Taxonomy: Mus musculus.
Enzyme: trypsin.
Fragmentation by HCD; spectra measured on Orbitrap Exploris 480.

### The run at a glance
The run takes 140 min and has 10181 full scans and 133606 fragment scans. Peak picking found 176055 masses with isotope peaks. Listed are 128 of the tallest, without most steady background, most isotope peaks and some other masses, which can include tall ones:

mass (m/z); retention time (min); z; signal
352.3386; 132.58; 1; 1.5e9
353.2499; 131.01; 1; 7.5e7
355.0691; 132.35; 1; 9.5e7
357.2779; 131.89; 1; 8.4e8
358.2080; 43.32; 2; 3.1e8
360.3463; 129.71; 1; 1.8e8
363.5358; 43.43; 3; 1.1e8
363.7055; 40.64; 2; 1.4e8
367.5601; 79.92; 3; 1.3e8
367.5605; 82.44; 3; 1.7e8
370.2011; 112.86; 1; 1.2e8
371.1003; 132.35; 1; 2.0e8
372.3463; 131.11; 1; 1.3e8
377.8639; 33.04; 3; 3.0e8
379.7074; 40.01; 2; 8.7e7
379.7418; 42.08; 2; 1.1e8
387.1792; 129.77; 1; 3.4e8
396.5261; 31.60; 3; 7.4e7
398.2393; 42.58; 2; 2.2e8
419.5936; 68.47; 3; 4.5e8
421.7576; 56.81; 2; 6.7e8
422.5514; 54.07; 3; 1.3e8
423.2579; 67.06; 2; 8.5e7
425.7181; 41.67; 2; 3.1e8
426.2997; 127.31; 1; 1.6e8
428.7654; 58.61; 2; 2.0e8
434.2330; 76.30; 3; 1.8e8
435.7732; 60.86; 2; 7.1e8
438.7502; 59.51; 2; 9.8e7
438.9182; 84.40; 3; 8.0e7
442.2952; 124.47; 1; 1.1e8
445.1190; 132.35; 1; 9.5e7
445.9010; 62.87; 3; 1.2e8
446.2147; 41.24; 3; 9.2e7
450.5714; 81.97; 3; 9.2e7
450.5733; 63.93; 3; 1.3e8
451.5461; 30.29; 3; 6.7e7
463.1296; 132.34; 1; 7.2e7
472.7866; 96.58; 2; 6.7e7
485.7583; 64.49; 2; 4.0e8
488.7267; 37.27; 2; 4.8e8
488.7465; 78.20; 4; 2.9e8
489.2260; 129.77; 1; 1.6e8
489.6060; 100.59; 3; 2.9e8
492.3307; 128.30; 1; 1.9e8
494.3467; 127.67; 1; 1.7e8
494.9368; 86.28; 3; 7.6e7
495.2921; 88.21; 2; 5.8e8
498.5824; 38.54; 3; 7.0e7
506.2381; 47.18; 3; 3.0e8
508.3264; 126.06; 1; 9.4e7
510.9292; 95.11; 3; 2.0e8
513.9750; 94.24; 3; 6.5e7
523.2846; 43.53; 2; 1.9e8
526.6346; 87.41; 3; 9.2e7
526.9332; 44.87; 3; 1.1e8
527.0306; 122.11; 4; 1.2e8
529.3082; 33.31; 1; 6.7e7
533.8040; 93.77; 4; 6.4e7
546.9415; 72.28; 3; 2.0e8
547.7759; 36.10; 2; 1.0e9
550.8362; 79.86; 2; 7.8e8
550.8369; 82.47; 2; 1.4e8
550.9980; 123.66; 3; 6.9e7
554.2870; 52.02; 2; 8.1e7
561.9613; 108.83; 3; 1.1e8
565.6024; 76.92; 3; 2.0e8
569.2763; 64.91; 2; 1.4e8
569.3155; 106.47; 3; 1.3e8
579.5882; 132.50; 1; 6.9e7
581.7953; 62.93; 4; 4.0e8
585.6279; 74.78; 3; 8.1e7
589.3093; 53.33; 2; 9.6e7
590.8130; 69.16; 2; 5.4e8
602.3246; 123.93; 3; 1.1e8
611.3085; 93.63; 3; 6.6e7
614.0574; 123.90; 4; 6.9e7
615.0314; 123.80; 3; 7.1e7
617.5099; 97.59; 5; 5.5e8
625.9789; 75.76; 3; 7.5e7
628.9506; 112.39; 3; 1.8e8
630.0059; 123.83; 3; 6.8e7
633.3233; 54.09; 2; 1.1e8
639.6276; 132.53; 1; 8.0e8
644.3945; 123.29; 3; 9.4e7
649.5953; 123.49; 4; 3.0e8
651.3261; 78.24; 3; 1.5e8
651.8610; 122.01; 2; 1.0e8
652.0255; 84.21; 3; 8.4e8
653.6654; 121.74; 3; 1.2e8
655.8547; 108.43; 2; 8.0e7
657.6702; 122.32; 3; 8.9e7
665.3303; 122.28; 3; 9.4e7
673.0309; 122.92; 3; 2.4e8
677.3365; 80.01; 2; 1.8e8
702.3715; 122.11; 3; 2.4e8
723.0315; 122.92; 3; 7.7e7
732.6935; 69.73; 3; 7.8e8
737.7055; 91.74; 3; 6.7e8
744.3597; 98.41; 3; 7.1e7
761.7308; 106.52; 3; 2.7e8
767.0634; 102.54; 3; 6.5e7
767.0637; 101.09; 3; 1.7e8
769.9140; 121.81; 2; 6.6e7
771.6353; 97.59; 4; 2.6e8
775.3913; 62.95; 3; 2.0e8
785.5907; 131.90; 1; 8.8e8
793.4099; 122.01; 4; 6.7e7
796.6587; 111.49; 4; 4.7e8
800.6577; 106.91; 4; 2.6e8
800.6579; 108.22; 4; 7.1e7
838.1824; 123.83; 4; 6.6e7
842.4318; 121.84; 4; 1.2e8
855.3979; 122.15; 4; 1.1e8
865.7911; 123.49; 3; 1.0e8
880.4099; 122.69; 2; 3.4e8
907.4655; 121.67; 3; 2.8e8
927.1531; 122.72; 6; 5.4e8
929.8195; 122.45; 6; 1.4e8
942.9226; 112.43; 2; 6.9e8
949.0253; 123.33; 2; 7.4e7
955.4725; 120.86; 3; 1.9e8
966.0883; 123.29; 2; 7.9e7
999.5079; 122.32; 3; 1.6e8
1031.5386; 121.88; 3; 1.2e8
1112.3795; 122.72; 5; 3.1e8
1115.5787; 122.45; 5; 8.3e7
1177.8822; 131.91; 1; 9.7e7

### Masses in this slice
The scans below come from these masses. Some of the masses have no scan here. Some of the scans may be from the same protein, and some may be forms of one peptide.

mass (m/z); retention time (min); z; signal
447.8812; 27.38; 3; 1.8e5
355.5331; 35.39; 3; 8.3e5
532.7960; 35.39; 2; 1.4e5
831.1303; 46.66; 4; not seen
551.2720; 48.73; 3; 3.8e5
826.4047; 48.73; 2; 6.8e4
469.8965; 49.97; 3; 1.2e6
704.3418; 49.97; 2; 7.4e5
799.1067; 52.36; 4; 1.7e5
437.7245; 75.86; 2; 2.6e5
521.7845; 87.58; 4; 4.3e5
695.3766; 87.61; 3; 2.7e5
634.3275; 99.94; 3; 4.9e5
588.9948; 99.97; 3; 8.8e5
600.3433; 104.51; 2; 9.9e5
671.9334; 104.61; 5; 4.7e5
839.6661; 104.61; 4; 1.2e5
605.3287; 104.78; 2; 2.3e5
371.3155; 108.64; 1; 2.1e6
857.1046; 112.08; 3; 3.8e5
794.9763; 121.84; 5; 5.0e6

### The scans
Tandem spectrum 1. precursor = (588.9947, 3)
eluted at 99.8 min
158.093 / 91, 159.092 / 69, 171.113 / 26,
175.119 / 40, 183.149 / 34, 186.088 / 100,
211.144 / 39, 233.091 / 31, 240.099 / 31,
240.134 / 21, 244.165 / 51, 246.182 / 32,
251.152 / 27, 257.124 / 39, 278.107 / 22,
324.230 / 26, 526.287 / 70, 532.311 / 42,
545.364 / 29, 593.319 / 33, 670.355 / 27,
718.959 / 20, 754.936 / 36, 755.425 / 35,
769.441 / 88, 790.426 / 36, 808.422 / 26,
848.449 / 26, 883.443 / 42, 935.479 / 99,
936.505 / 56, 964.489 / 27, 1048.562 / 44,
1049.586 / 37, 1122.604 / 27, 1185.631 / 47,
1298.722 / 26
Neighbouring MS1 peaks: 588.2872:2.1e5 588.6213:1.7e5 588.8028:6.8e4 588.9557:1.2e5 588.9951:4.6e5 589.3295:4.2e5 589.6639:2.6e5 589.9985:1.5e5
Peptide candidates:
1) NAAPILHLSGMDVTVVK (0.99)
From: Acylglycerol kinase, mitochondrial (Agk, Q9ESW4)
Assignments: [(246.18, "y(2)"), (545.36, "y(5)"), (848.45, "y(8)"), (935.48, "y(9)"), (1048.56, "y(10)"), (1185.63, "y(11)"), (593.32, "y(11)^2+"), (1298.72, "y(12)"), (754.94, "y(14)^2+"), (186.09, "b(2)"), (257.12, "b(3)"), (240.10, "b(3)-NH3"), (158.09, "a(2)"), (183.15, "internal PI-CO"), (211.14, "internal PI"), (240.13, "internal AAP"), (251.15, "internal LH"), (324.23, "internal PIL")]

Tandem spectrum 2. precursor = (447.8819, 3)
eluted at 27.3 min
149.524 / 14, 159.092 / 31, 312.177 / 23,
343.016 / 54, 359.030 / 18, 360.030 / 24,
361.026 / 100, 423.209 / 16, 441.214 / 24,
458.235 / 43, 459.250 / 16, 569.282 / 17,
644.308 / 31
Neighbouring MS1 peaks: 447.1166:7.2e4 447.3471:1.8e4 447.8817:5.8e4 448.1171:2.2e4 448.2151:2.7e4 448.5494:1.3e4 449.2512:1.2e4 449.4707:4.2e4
Peptide candidates:
1) ARTEWEQEHR (0.99)
From: Proline-serine-threonine phosphatase-interacting protein 1 (Pstpip1, P97814)
Assignments: [(312.18, "y(2)"), (441.21, "y(3)"), (569.28, "y(4)"), (458.24, "b(4)"), (644.31, "b(5)"), (423.21, "y(3)-H2O"), (159.09, "imm W")]

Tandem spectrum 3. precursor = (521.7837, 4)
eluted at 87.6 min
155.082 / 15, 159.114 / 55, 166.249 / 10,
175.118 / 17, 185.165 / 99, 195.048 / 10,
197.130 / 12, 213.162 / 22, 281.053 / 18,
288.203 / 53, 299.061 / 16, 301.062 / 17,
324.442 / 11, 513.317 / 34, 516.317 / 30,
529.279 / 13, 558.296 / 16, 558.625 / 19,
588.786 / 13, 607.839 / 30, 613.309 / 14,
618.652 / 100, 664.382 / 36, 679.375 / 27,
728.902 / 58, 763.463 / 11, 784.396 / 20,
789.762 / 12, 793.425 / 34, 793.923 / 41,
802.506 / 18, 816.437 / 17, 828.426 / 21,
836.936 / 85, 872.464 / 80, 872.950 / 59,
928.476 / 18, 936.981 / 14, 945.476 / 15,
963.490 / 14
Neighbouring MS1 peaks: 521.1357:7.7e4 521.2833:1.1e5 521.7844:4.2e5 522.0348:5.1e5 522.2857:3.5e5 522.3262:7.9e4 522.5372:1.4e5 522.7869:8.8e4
Peptide candidates:
1) LVQASEELLREHYVELR (0.99)
From: Nucleoside diphosphate kinase 3 (Nme3, Q9WV85)
Assignments: [(175.12, "y(1)"), (288.20, "y(2)"), (516.32, "y(4)"), (679.38, "y(5)"), (816.44, "y(6)"), (945.48, "y(7)"), (607.84, "y(9)^2+"), (664.38, "y(10)^2+"), (728.90, "y(11)^2+"), (793.43, "y(12)^2+"), (529.28, "y(12)^3+"), (836.94, "y(13)^2+"), (558.30, "y(13)^3+"), (872.46, "y(14)^2+"), (213.16, "b(2)"), (828.43, "y(13)-NH3^2+"), (185.17, "a(2)"), (558.63, "y(13)^3+ M+1"), (793.92, "y(12)^2+ M+1")]

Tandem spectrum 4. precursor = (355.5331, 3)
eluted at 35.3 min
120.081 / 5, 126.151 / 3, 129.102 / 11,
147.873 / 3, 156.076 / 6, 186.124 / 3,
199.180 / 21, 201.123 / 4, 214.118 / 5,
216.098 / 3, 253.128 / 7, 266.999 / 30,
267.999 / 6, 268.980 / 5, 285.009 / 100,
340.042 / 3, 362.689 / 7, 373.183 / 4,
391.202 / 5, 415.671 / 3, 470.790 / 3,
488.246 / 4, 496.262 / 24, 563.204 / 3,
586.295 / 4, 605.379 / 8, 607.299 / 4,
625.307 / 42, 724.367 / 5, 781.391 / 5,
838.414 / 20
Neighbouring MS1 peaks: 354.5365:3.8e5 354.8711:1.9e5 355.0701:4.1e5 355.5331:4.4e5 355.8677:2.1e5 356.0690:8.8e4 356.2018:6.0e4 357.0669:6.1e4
Peptide candidates:
1) KPITEHSPR (0.85)
From: Mitogen-activated protein kinase kinase kinase 15 (Map3k15, A2AQW0)
Assignments: [(496.26, "y(4)"), (625.31, "y(5)"), (607.30, "y(5)-H2O")]

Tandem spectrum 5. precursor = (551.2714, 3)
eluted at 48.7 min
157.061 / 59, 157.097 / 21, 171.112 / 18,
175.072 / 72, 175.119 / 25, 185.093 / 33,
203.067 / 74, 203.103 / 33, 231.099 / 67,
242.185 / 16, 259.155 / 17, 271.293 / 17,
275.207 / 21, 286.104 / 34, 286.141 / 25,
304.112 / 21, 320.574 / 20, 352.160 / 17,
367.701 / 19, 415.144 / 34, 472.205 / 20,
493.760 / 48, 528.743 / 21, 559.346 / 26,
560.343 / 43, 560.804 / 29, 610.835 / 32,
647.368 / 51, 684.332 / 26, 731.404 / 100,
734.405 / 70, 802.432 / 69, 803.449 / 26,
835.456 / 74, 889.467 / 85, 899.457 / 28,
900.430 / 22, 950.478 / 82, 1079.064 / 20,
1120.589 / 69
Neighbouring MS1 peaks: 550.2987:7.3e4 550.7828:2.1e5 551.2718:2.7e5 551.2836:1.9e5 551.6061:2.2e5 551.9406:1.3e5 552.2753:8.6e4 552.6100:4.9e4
Peptide candidates:
1) SDTEVGLDTSSGDLKK (0.99)
From: Rho GTPase-activating protein 45 (Arhgap45, Q3TBD2)
Assignments: [(275.21, "y(2)"), (560.34, "y(5)"), (647.37, "y(6)"), (734.41, "y(7)"), (367.70, "y(7)^2+"), (835.46, "y(8)"), (950.48, "y(9)"), (1120.59, "y(11)"), (560.80, "y(11)^2+"), (203.07, "b(2)"), (304.11, "b(3)"), (286.10, "b(3)-H2O"), (415.14, "b(4)-H2O"), (684.33, "b(7)-H2O"), (175.07, "a(2)"), (157.10, "internal VG"), (171.11, "internal GL"), (203.10, "internal TE-CO"), (231.10, "internal TE"), (242.19, "internal LK"), (286.14, "internal EVG")]

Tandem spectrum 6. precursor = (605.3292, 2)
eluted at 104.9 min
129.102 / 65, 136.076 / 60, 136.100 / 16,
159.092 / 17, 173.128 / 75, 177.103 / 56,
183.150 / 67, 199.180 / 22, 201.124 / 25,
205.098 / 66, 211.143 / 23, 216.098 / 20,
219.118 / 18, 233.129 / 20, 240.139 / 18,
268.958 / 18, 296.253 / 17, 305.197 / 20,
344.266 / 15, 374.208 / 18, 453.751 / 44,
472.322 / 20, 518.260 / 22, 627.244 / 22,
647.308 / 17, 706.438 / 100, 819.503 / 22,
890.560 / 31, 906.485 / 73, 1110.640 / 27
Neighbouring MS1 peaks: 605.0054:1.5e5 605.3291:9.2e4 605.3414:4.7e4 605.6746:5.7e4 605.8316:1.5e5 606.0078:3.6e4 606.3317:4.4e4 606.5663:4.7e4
Peptide candidates:
1) GFVPGSYLEKL (0.60)
From: Proline-serine-threonine phosphatase-interacting protein 1 (Pstpip1, P97814), if the peptide is right
Assignments: [(906.49, "y(8)"), (453.75, "y(8)^2+"), (205.10, "b(2)"), (177.10, "a(2)"), (518.26, "internal PGSYL"), (647.31, "internal PGSYLE"), (136.08, "imm Y")]

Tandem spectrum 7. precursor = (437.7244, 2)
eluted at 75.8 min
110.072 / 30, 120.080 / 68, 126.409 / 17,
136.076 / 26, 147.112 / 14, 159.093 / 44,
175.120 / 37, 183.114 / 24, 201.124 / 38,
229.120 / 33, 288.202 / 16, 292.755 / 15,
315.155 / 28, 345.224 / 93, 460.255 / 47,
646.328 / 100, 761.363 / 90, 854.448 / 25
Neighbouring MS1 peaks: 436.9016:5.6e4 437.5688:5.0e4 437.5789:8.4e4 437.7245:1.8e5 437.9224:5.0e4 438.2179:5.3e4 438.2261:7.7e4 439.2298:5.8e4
Peptide candidates:
1) LDWDGIR (0.99)
From: Lysophosphatidylcholine acyltransferase 2 (Lpcat2, Q8BYI6)
Assignments: [(175.12, "y(1)"), (288.20, "y(2)"), (345.22, "y(3)"), (460.26, "y(4)"), (646.33, "y(5)"), (761.36, "y(6)"), (229.12, "b(2)"), (315.16, "y(5)-NH3^2+"), (201.12, "a(2)"), (159.09, "imm W")]

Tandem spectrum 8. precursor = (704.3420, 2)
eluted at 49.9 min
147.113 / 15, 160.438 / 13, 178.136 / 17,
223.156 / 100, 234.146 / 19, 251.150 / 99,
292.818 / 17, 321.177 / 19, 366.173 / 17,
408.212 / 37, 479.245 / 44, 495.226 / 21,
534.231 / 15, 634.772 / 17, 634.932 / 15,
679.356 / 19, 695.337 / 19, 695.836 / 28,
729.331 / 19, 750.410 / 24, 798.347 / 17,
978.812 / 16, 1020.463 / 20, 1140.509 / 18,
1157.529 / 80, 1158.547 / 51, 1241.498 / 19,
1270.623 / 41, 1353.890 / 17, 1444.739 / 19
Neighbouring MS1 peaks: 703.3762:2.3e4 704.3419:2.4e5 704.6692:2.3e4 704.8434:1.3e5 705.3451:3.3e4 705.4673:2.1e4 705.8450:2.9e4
Peptide candidates:
1) HLDEYASIASSSK (0.99)
From: Lysophosphatidylcholine acyltransferase 2 (Lpcat2, Q8BYI6)
Assignments: [(147.11, "y(1)"), (234.15, "y(2)"), (321.18, "y(3)"), (408.21, "y(4)"), (479.25, "y(5)"), (679.36, "y(7)"), (750.41, "y(8)"), (1157.53, "y(11)"), (1270.62, "y(12)"), (251.15, "b(2)"), (366.17, "b(3)"), (495.23, "b(4)"), (729.33, "b(6)"), (1140.51, "y(11)-NH3"), (798.35, "b(7)-H2O"), (223.16, "a(2)"), (695.34, "parent-H2O^2+"), (695.84, "parent-NH3^2+")]

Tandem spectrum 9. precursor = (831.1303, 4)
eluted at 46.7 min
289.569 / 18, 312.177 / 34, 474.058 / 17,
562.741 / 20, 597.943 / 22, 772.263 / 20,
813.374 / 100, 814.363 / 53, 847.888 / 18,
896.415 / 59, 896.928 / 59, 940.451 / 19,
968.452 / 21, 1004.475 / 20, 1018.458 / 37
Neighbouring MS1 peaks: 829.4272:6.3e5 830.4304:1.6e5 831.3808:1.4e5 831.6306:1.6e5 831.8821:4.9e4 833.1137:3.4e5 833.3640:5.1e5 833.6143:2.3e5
Peptide candidates:
1) KGSFNPGDASGPEAAGSPPEEGGTSEAAPNKDHR (0.60)
From: Rho GTPase-activating protein 45 (Arhgap45, Q3TBD2), if the peptide is right
Assignments: [(312.18, "y(2)"), (847.89, "y(16)^2+"), (896.42, "y(17)^2+"), (597.94, "y(17)^3+"), (1018.46, "b(11)"), (814.36, "b(18)^2+")]

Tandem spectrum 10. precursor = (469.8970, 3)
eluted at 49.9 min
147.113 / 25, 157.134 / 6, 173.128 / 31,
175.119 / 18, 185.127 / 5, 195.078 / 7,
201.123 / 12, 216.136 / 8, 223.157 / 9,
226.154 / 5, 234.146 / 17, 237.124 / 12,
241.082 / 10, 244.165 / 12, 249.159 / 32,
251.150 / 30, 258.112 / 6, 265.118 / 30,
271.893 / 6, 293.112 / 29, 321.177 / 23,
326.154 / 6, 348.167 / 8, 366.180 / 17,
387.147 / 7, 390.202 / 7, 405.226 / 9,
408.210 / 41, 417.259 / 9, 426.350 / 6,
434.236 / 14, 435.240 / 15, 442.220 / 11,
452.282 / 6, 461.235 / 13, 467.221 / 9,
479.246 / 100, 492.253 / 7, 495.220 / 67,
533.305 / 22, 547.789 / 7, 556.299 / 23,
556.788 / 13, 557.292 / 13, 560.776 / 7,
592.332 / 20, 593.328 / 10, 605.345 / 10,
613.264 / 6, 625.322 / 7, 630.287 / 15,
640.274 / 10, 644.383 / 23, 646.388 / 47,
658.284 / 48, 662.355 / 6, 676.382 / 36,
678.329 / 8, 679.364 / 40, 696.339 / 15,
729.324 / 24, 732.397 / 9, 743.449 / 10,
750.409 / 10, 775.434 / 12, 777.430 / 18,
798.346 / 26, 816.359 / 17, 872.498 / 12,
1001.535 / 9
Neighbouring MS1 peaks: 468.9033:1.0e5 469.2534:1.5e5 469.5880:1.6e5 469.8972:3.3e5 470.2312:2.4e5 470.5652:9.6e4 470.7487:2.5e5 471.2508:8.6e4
Same neutral mass as scan 8, in a different charge state and at about the same time. Recurring here: scan 8's b(6), y(1), y(2), y(3), y(4), y(5), y(7) and y(8).
Peptide candidates:
1) HLDEYASIASSSK (0.99)
From: Lysophosphatidylcholine acyltransferase 2 (Lpcat2, Q8BYI6)
Assignments: [(147.11, "y(1)"), (234.15, "y(2)"), (321.18, "y(3)"), (408.21, "y(4)"), (479.25, "y(5)"), (592.33, "y(6)"), (679.36, "y(7)"), (750.41, "y(8)"), (251.15, "b(2)"), (366.18, "b(3)"), (495.22, "b(4)"), (658.28, "b(5)"), (729.32, "b(6)"), (816.36, "b(7)"), (216.14, "y(2)-H2O"), (390.20, "y(4)-H2O"), (461.24, "y(5)-H2O"), (732.40, "y(8)-H2O"), (348.17, "b(3)-H2O"), (640.27, "b(5)-H2O"), (798.35, "b(7)-H2O"), (223.16, "a(2)"), (630.29, "a(5)"), (157.13, "internal IA-CO"), (173.13, "internal SI-CO"), (185.13, "internal IA"), (201.12, "internal SI")]
Apparently also in the isolation window: YELVTSAR/2 at m/z 469.75, with y(1) 175.12, b(2) 293.11, y(4) 434.24, y(5) 533.31, y(6) 646.39, y(7) 775.43

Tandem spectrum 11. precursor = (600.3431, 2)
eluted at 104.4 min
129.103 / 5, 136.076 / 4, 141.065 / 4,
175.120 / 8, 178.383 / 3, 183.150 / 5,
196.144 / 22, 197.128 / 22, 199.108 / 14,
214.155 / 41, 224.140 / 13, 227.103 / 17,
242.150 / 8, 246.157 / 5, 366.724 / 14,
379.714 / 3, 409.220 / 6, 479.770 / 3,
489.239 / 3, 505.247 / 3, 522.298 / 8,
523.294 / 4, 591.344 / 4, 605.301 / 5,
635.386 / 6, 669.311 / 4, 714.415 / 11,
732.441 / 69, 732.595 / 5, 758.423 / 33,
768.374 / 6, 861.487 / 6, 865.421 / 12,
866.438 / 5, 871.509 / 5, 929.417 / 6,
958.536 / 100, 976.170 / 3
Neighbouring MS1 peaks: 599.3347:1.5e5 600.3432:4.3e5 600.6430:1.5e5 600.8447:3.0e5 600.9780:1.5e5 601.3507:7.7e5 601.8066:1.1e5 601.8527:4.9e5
Peptide candidates:
1) QLPEPLISFR (0.99)
From: Rho GTPase-activating protein 45 (Arhgap45, Q3TBD2)
Assignments: [(175.12, "y(1)"), (409.22, "y(3)"), (522.30, "y(4)"), (635.39, "y(5)"), (732.44, "y(6)"), (366.72, "y(6)^2+"), (861.49, "y(7)"), (958.54, "y(8)"), (479.77, "y(8)^2+"), (242.15, "b(2)"), (224.14, "b(2)-H2O"), (214.16, "a(2)"), (591.34, "parent-H2O^2+"), (199.11, "internal PE-CO"), (227.10, "internal PE")]

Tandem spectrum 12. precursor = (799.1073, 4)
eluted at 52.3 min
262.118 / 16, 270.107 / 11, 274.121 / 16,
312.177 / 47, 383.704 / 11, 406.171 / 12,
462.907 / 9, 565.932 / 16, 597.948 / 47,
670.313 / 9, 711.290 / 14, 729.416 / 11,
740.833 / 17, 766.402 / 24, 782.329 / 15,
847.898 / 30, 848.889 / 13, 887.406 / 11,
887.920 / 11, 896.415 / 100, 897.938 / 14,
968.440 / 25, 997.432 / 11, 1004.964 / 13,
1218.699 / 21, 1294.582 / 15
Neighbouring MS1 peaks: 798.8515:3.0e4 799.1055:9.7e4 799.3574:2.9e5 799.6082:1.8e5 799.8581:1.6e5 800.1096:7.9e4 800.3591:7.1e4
Peptide candidates:
1) GSFNPGDASGPEAAGSPPEEGGTSEAAPNKDHR (0.60)
From: Rho GTPase-activating protein 45 (Arhgap45, Q3TBD2), if the peptide is right
Assignments: [(312.18, "y(2)"), (766.40, "y(6)"), (383.70, "y(6)^2+"), (670.31, "y(13)^2+"), (847.90, "y(16)^2+"), (896.42, "y(17)^2+"), (597.95, "y(17)^3+"), (968.44, "y(19)^2+"), (406.17, "b(4)"), (887.41, "y(17)-H2O^2+"), (887.92, "y(17)-NH3^2+"), (274.12, "b(3)-H2O"), (262.12, "internal FN"), (270.11, "internal PGD")]

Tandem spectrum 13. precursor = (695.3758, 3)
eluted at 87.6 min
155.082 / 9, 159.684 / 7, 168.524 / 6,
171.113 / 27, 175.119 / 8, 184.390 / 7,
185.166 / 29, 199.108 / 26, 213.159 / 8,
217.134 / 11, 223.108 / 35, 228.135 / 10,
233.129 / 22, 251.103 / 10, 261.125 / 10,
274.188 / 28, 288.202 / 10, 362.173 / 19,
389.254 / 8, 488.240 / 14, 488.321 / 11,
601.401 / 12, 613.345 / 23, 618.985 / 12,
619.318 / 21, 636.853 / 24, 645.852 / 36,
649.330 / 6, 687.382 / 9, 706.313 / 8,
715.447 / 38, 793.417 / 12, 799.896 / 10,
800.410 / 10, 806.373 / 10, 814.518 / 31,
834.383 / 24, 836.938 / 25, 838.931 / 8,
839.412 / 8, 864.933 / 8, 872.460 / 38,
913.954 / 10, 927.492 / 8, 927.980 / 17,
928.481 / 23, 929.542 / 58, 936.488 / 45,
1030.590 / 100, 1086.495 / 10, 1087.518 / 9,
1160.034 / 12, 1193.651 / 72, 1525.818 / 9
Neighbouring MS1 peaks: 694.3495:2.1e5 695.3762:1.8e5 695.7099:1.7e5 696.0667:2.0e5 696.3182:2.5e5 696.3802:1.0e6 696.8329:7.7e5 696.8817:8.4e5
The same neutral mass as scan 3, in a different charge state and at about the same time. Shared peaks include that scan's b(2), y(1), y(2), y(12)^2+, y(13)^2+ and y(14)^2+.
Peptide candidates:
1) LVQASEELLREHYVELR (0.90)
From: Nucleoside diphosphate kinase 3 (Nme3, Q9WV85)
Assignments: [(175.12, "y(1)"), (288.20, "y(2)"), (793.42, "y(12)^2+"), (836.94, "y(13)^2+"), (872.46, "y(14)^2+"), (936.49, "y(15)^2+"), (213.16, "b(2)"), (927.49, "y(15)-H2O^2+"), (927.98, "y(15)-NH3^2+"), (185.17, "a(2)"), (928.48, "y(15)-NH3^2+ M+1")]

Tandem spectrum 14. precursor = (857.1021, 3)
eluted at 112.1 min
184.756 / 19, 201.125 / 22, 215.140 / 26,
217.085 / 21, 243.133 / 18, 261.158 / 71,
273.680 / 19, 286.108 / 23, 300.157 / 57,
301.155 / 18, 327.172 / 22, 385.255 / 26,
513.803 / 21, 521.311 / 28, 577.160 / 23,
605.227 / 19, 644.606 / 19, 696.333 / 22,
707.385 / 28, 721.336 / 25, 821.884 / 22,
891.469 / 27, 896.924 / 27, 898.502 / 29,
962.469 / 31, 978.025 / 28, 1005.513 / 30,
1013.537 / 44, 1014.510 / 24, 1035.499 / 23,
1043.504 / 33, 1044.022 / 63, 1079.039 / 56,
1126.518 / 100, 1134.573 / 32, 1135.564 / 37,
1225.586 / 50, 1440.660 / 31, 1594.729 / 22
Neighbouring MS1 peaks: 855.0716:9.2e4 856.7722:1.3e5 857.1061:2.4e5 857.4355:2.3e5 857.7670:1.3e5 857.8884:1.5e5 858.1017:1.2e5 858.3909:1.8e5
Peptide candidates:
1) GIELAYLQQLHSQHEDWFINK (0.90)
From: Deoxyguanosine kinase, mitochondrial (Dguok, Q9QX60)
Assignments: [(261.16, "y(2)"), (521.31, "y(4)"), (707.39, "y(5)"), (1440.66, "y(11)"), (1043.50, "y(16)^2+"), (1079.04, "y(17)^2+"), (1135.56, "y(18)^2+"), (300.16, "b(3)"), (896.92, "y(14)-NH3^2+")]

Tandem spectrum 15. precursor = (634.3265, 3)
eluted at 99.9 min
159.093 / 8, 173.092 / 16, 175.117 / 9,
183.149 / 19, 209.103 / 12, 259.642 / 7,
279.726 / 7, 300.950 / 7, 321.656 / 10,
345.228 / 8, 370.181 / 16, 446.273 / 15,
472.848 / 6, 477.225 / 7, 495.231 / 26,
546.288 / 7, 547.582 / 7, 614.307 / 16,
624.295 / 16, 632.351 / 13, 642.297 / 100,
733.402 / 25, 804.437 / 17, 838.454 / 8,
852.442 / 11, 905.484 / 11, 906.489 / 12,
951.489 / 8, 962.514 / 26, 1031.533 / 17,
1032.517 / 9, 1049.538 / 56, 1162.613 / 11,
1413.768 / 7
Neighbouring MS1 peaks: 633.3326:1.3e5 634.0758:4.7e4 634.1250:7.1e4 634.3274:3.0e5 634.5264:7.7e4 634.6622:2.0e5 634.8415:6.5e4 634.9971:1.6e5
Peptide candidates:
1) HASAAGFPLSGTATWTLGR (0.99)
From: a variant or close relative of Rho GTPase-activating protein 45 (Arhgap45, Q3TBD2)
Assignments: [(175.12, "y(1)"), (345.23, "y(3)"), (446.27, "y(4)"), (632.35, "y(5)"), (733.40, "y(6)"), (804.44, "y(7)"), (905.48, "y(8)"), (962.51, "y(9)"), (1049.54, "y(10)"), (1162.61, "y(11)"), (209.10, "b(2)"), (495.23, "b(6)"), (642.30, "b(7)"), (321.66, "b(7)^2+"), (370.18, "b(8)^2+"), (852.44, "b(9)"), (1031.53, "y(10)-H2O"), (1032.52, "y(10)-NH3"), (477.23, "b(6)-H2O"), (624.30, "b(7)-H2O"), (614.31, "a(7)"), (173.09, "internal TA"), (159.09, "imm W"), (906.49, "y(8) M+1")]

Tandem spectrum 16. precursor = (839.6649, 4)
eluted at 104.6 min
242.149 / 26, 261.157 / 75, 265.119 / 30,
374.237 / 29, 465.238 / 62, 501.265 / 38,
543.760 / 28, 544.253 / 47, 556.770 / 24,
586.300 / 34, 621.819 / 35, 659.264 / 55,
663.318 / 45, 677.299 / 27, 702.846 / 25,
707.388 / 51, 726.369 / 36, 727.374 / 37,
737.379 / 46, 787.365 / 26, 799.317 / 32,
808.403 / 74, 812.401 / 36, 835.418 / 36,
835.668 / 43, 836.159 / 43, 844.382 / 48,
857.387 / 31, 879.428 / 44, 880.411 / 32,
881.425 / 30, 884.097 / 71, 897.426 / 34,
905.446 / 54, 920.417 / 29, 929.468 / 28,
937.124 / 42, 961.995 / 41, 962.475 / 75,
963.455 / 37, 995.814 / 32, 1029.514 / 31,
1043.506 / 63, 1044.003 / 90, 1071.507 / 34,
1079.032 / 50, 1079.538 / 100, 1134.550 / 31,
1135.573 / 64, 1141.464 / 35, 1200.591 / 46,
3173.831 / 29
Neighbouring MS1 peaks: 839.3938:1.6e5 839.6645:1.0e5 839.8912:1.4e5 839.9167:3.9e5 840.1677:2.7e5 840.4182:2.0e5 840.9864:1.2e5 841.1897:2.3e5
Relative to scan 14, the neutral mass is about 786.35 Da heavier. The peaks in common include that scan's y(2), y(5), y(16)^2+, y(17)^2+ and y(18)^2+.
Peptide candidates:
1) DREEEKGIELAYLQQLHSQHEDWFINK (0.90)
From: Deoxyguanosine kinase, mitochondrial (Dguok, Q9QX60)
Assignments: [(261.16, "y(2)"), (374.24, "y(3)"), (707.39, "y(5)"), (905.45, "y(14)^2+"), (962.00, "y(15)^2+"), (1043.51, "y(16)^2+"), (1079.03, "y(17)^2+"), (1135.57, "y(18)^2+"), (659.26, "b(5)"), (787.37, "b(6)"), (844.38, "b(7)"), (543.76, "b(9)^2+"), (1134.55, "b(19)^2+"), (1071.51, "y(8)-NH3"), (835.42, "parent-NH3^4+"), (835.67, "parent-NH3^4+ M+1"), (1044.00, "y(16)^2+ M+1"), (1079.54, "y(17)^2+ M+1")]

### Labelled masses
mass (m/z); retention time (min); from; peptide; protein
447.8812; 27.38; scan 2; ARTEWEQEHR; Pstpip1
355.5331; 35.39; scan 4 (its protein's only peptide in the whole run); KPITEHSPR; Map3k15 (rests on one peptide)
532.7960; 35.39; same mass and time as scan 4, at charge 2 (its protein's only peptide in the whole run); KPITEHSPR; Map3k15 (rests on one peptide)
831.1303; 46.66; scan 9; KGSFNPGDASGPEAAGSPPEEGGTSEAAPNKDHR (uncertain); Arhgap45, if the peptide is right
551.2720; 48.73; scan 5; SDTEVGLDTSSGDLKK; Arhgap45
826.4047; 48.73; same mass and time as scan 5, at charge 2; SDTEVGLDTSSGDLKK; Arhgap45
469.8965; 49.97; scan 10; HLDEYASIASSSK; Lpcat2
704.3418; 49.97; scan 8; HLDEYASIASSSK; Lpcat2
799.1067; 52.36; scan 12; GSFNPGDASGPEAAGSPPEEGGTSEAAPNKDHR (uncertain); Arhgap45, if the peptide is right
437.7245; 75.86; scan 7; LDWDGIR; Lpcat2
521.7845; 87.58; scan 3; LVQASEELLREHYVELR; Nme3
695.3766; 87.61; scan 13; LVQASEELLREHYVELR; Nme3
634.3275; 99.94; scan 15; HASAAGFPLSGTATWTLGR; a variant or close relative of Arhgap45
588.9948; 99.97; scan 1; NAAPILHLSGMDVTVVK; Agk
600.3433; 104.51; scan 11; QLPEPLISFR; Arhgap45
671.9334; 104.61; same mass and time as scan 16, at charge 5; DREEEKGIELAYLQQLHSQHEDWFINK; Dguok
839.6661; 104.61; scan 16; DREEEKGIELAYLQQLHSQHEDWFINK; Dguok
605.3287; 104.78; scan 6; GFVPGSYLEKL (uncertain); Pstpip1, if the peptide is right
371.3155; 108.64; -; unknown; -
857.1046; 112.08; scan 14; GIELAYLQQLHSQHEDWFINK; Dguok
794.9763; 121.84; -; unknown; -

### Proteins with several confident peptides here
- Scans 5, 11 and 15: 3 peptides of Rho GTPase-activating protein 45 (Arhgap45, Q3TBD2) or of its close relatives. Scans 9 and 12 may belong here too.
- Scans 7, 8 and 10: 2 peptides of Lysophosphatidylcholine acyltransferase 2 (Lpcat2, Q8BYI6). These scans cover residues 355-361 and 363-375 of its 544 residues.
- Scans 14 and 16: 2 peptides of Deoxyguanosine kinase, mitochondrial (Dguok, Q9QX60). These scans cover residues 207-233 of its 277 residues.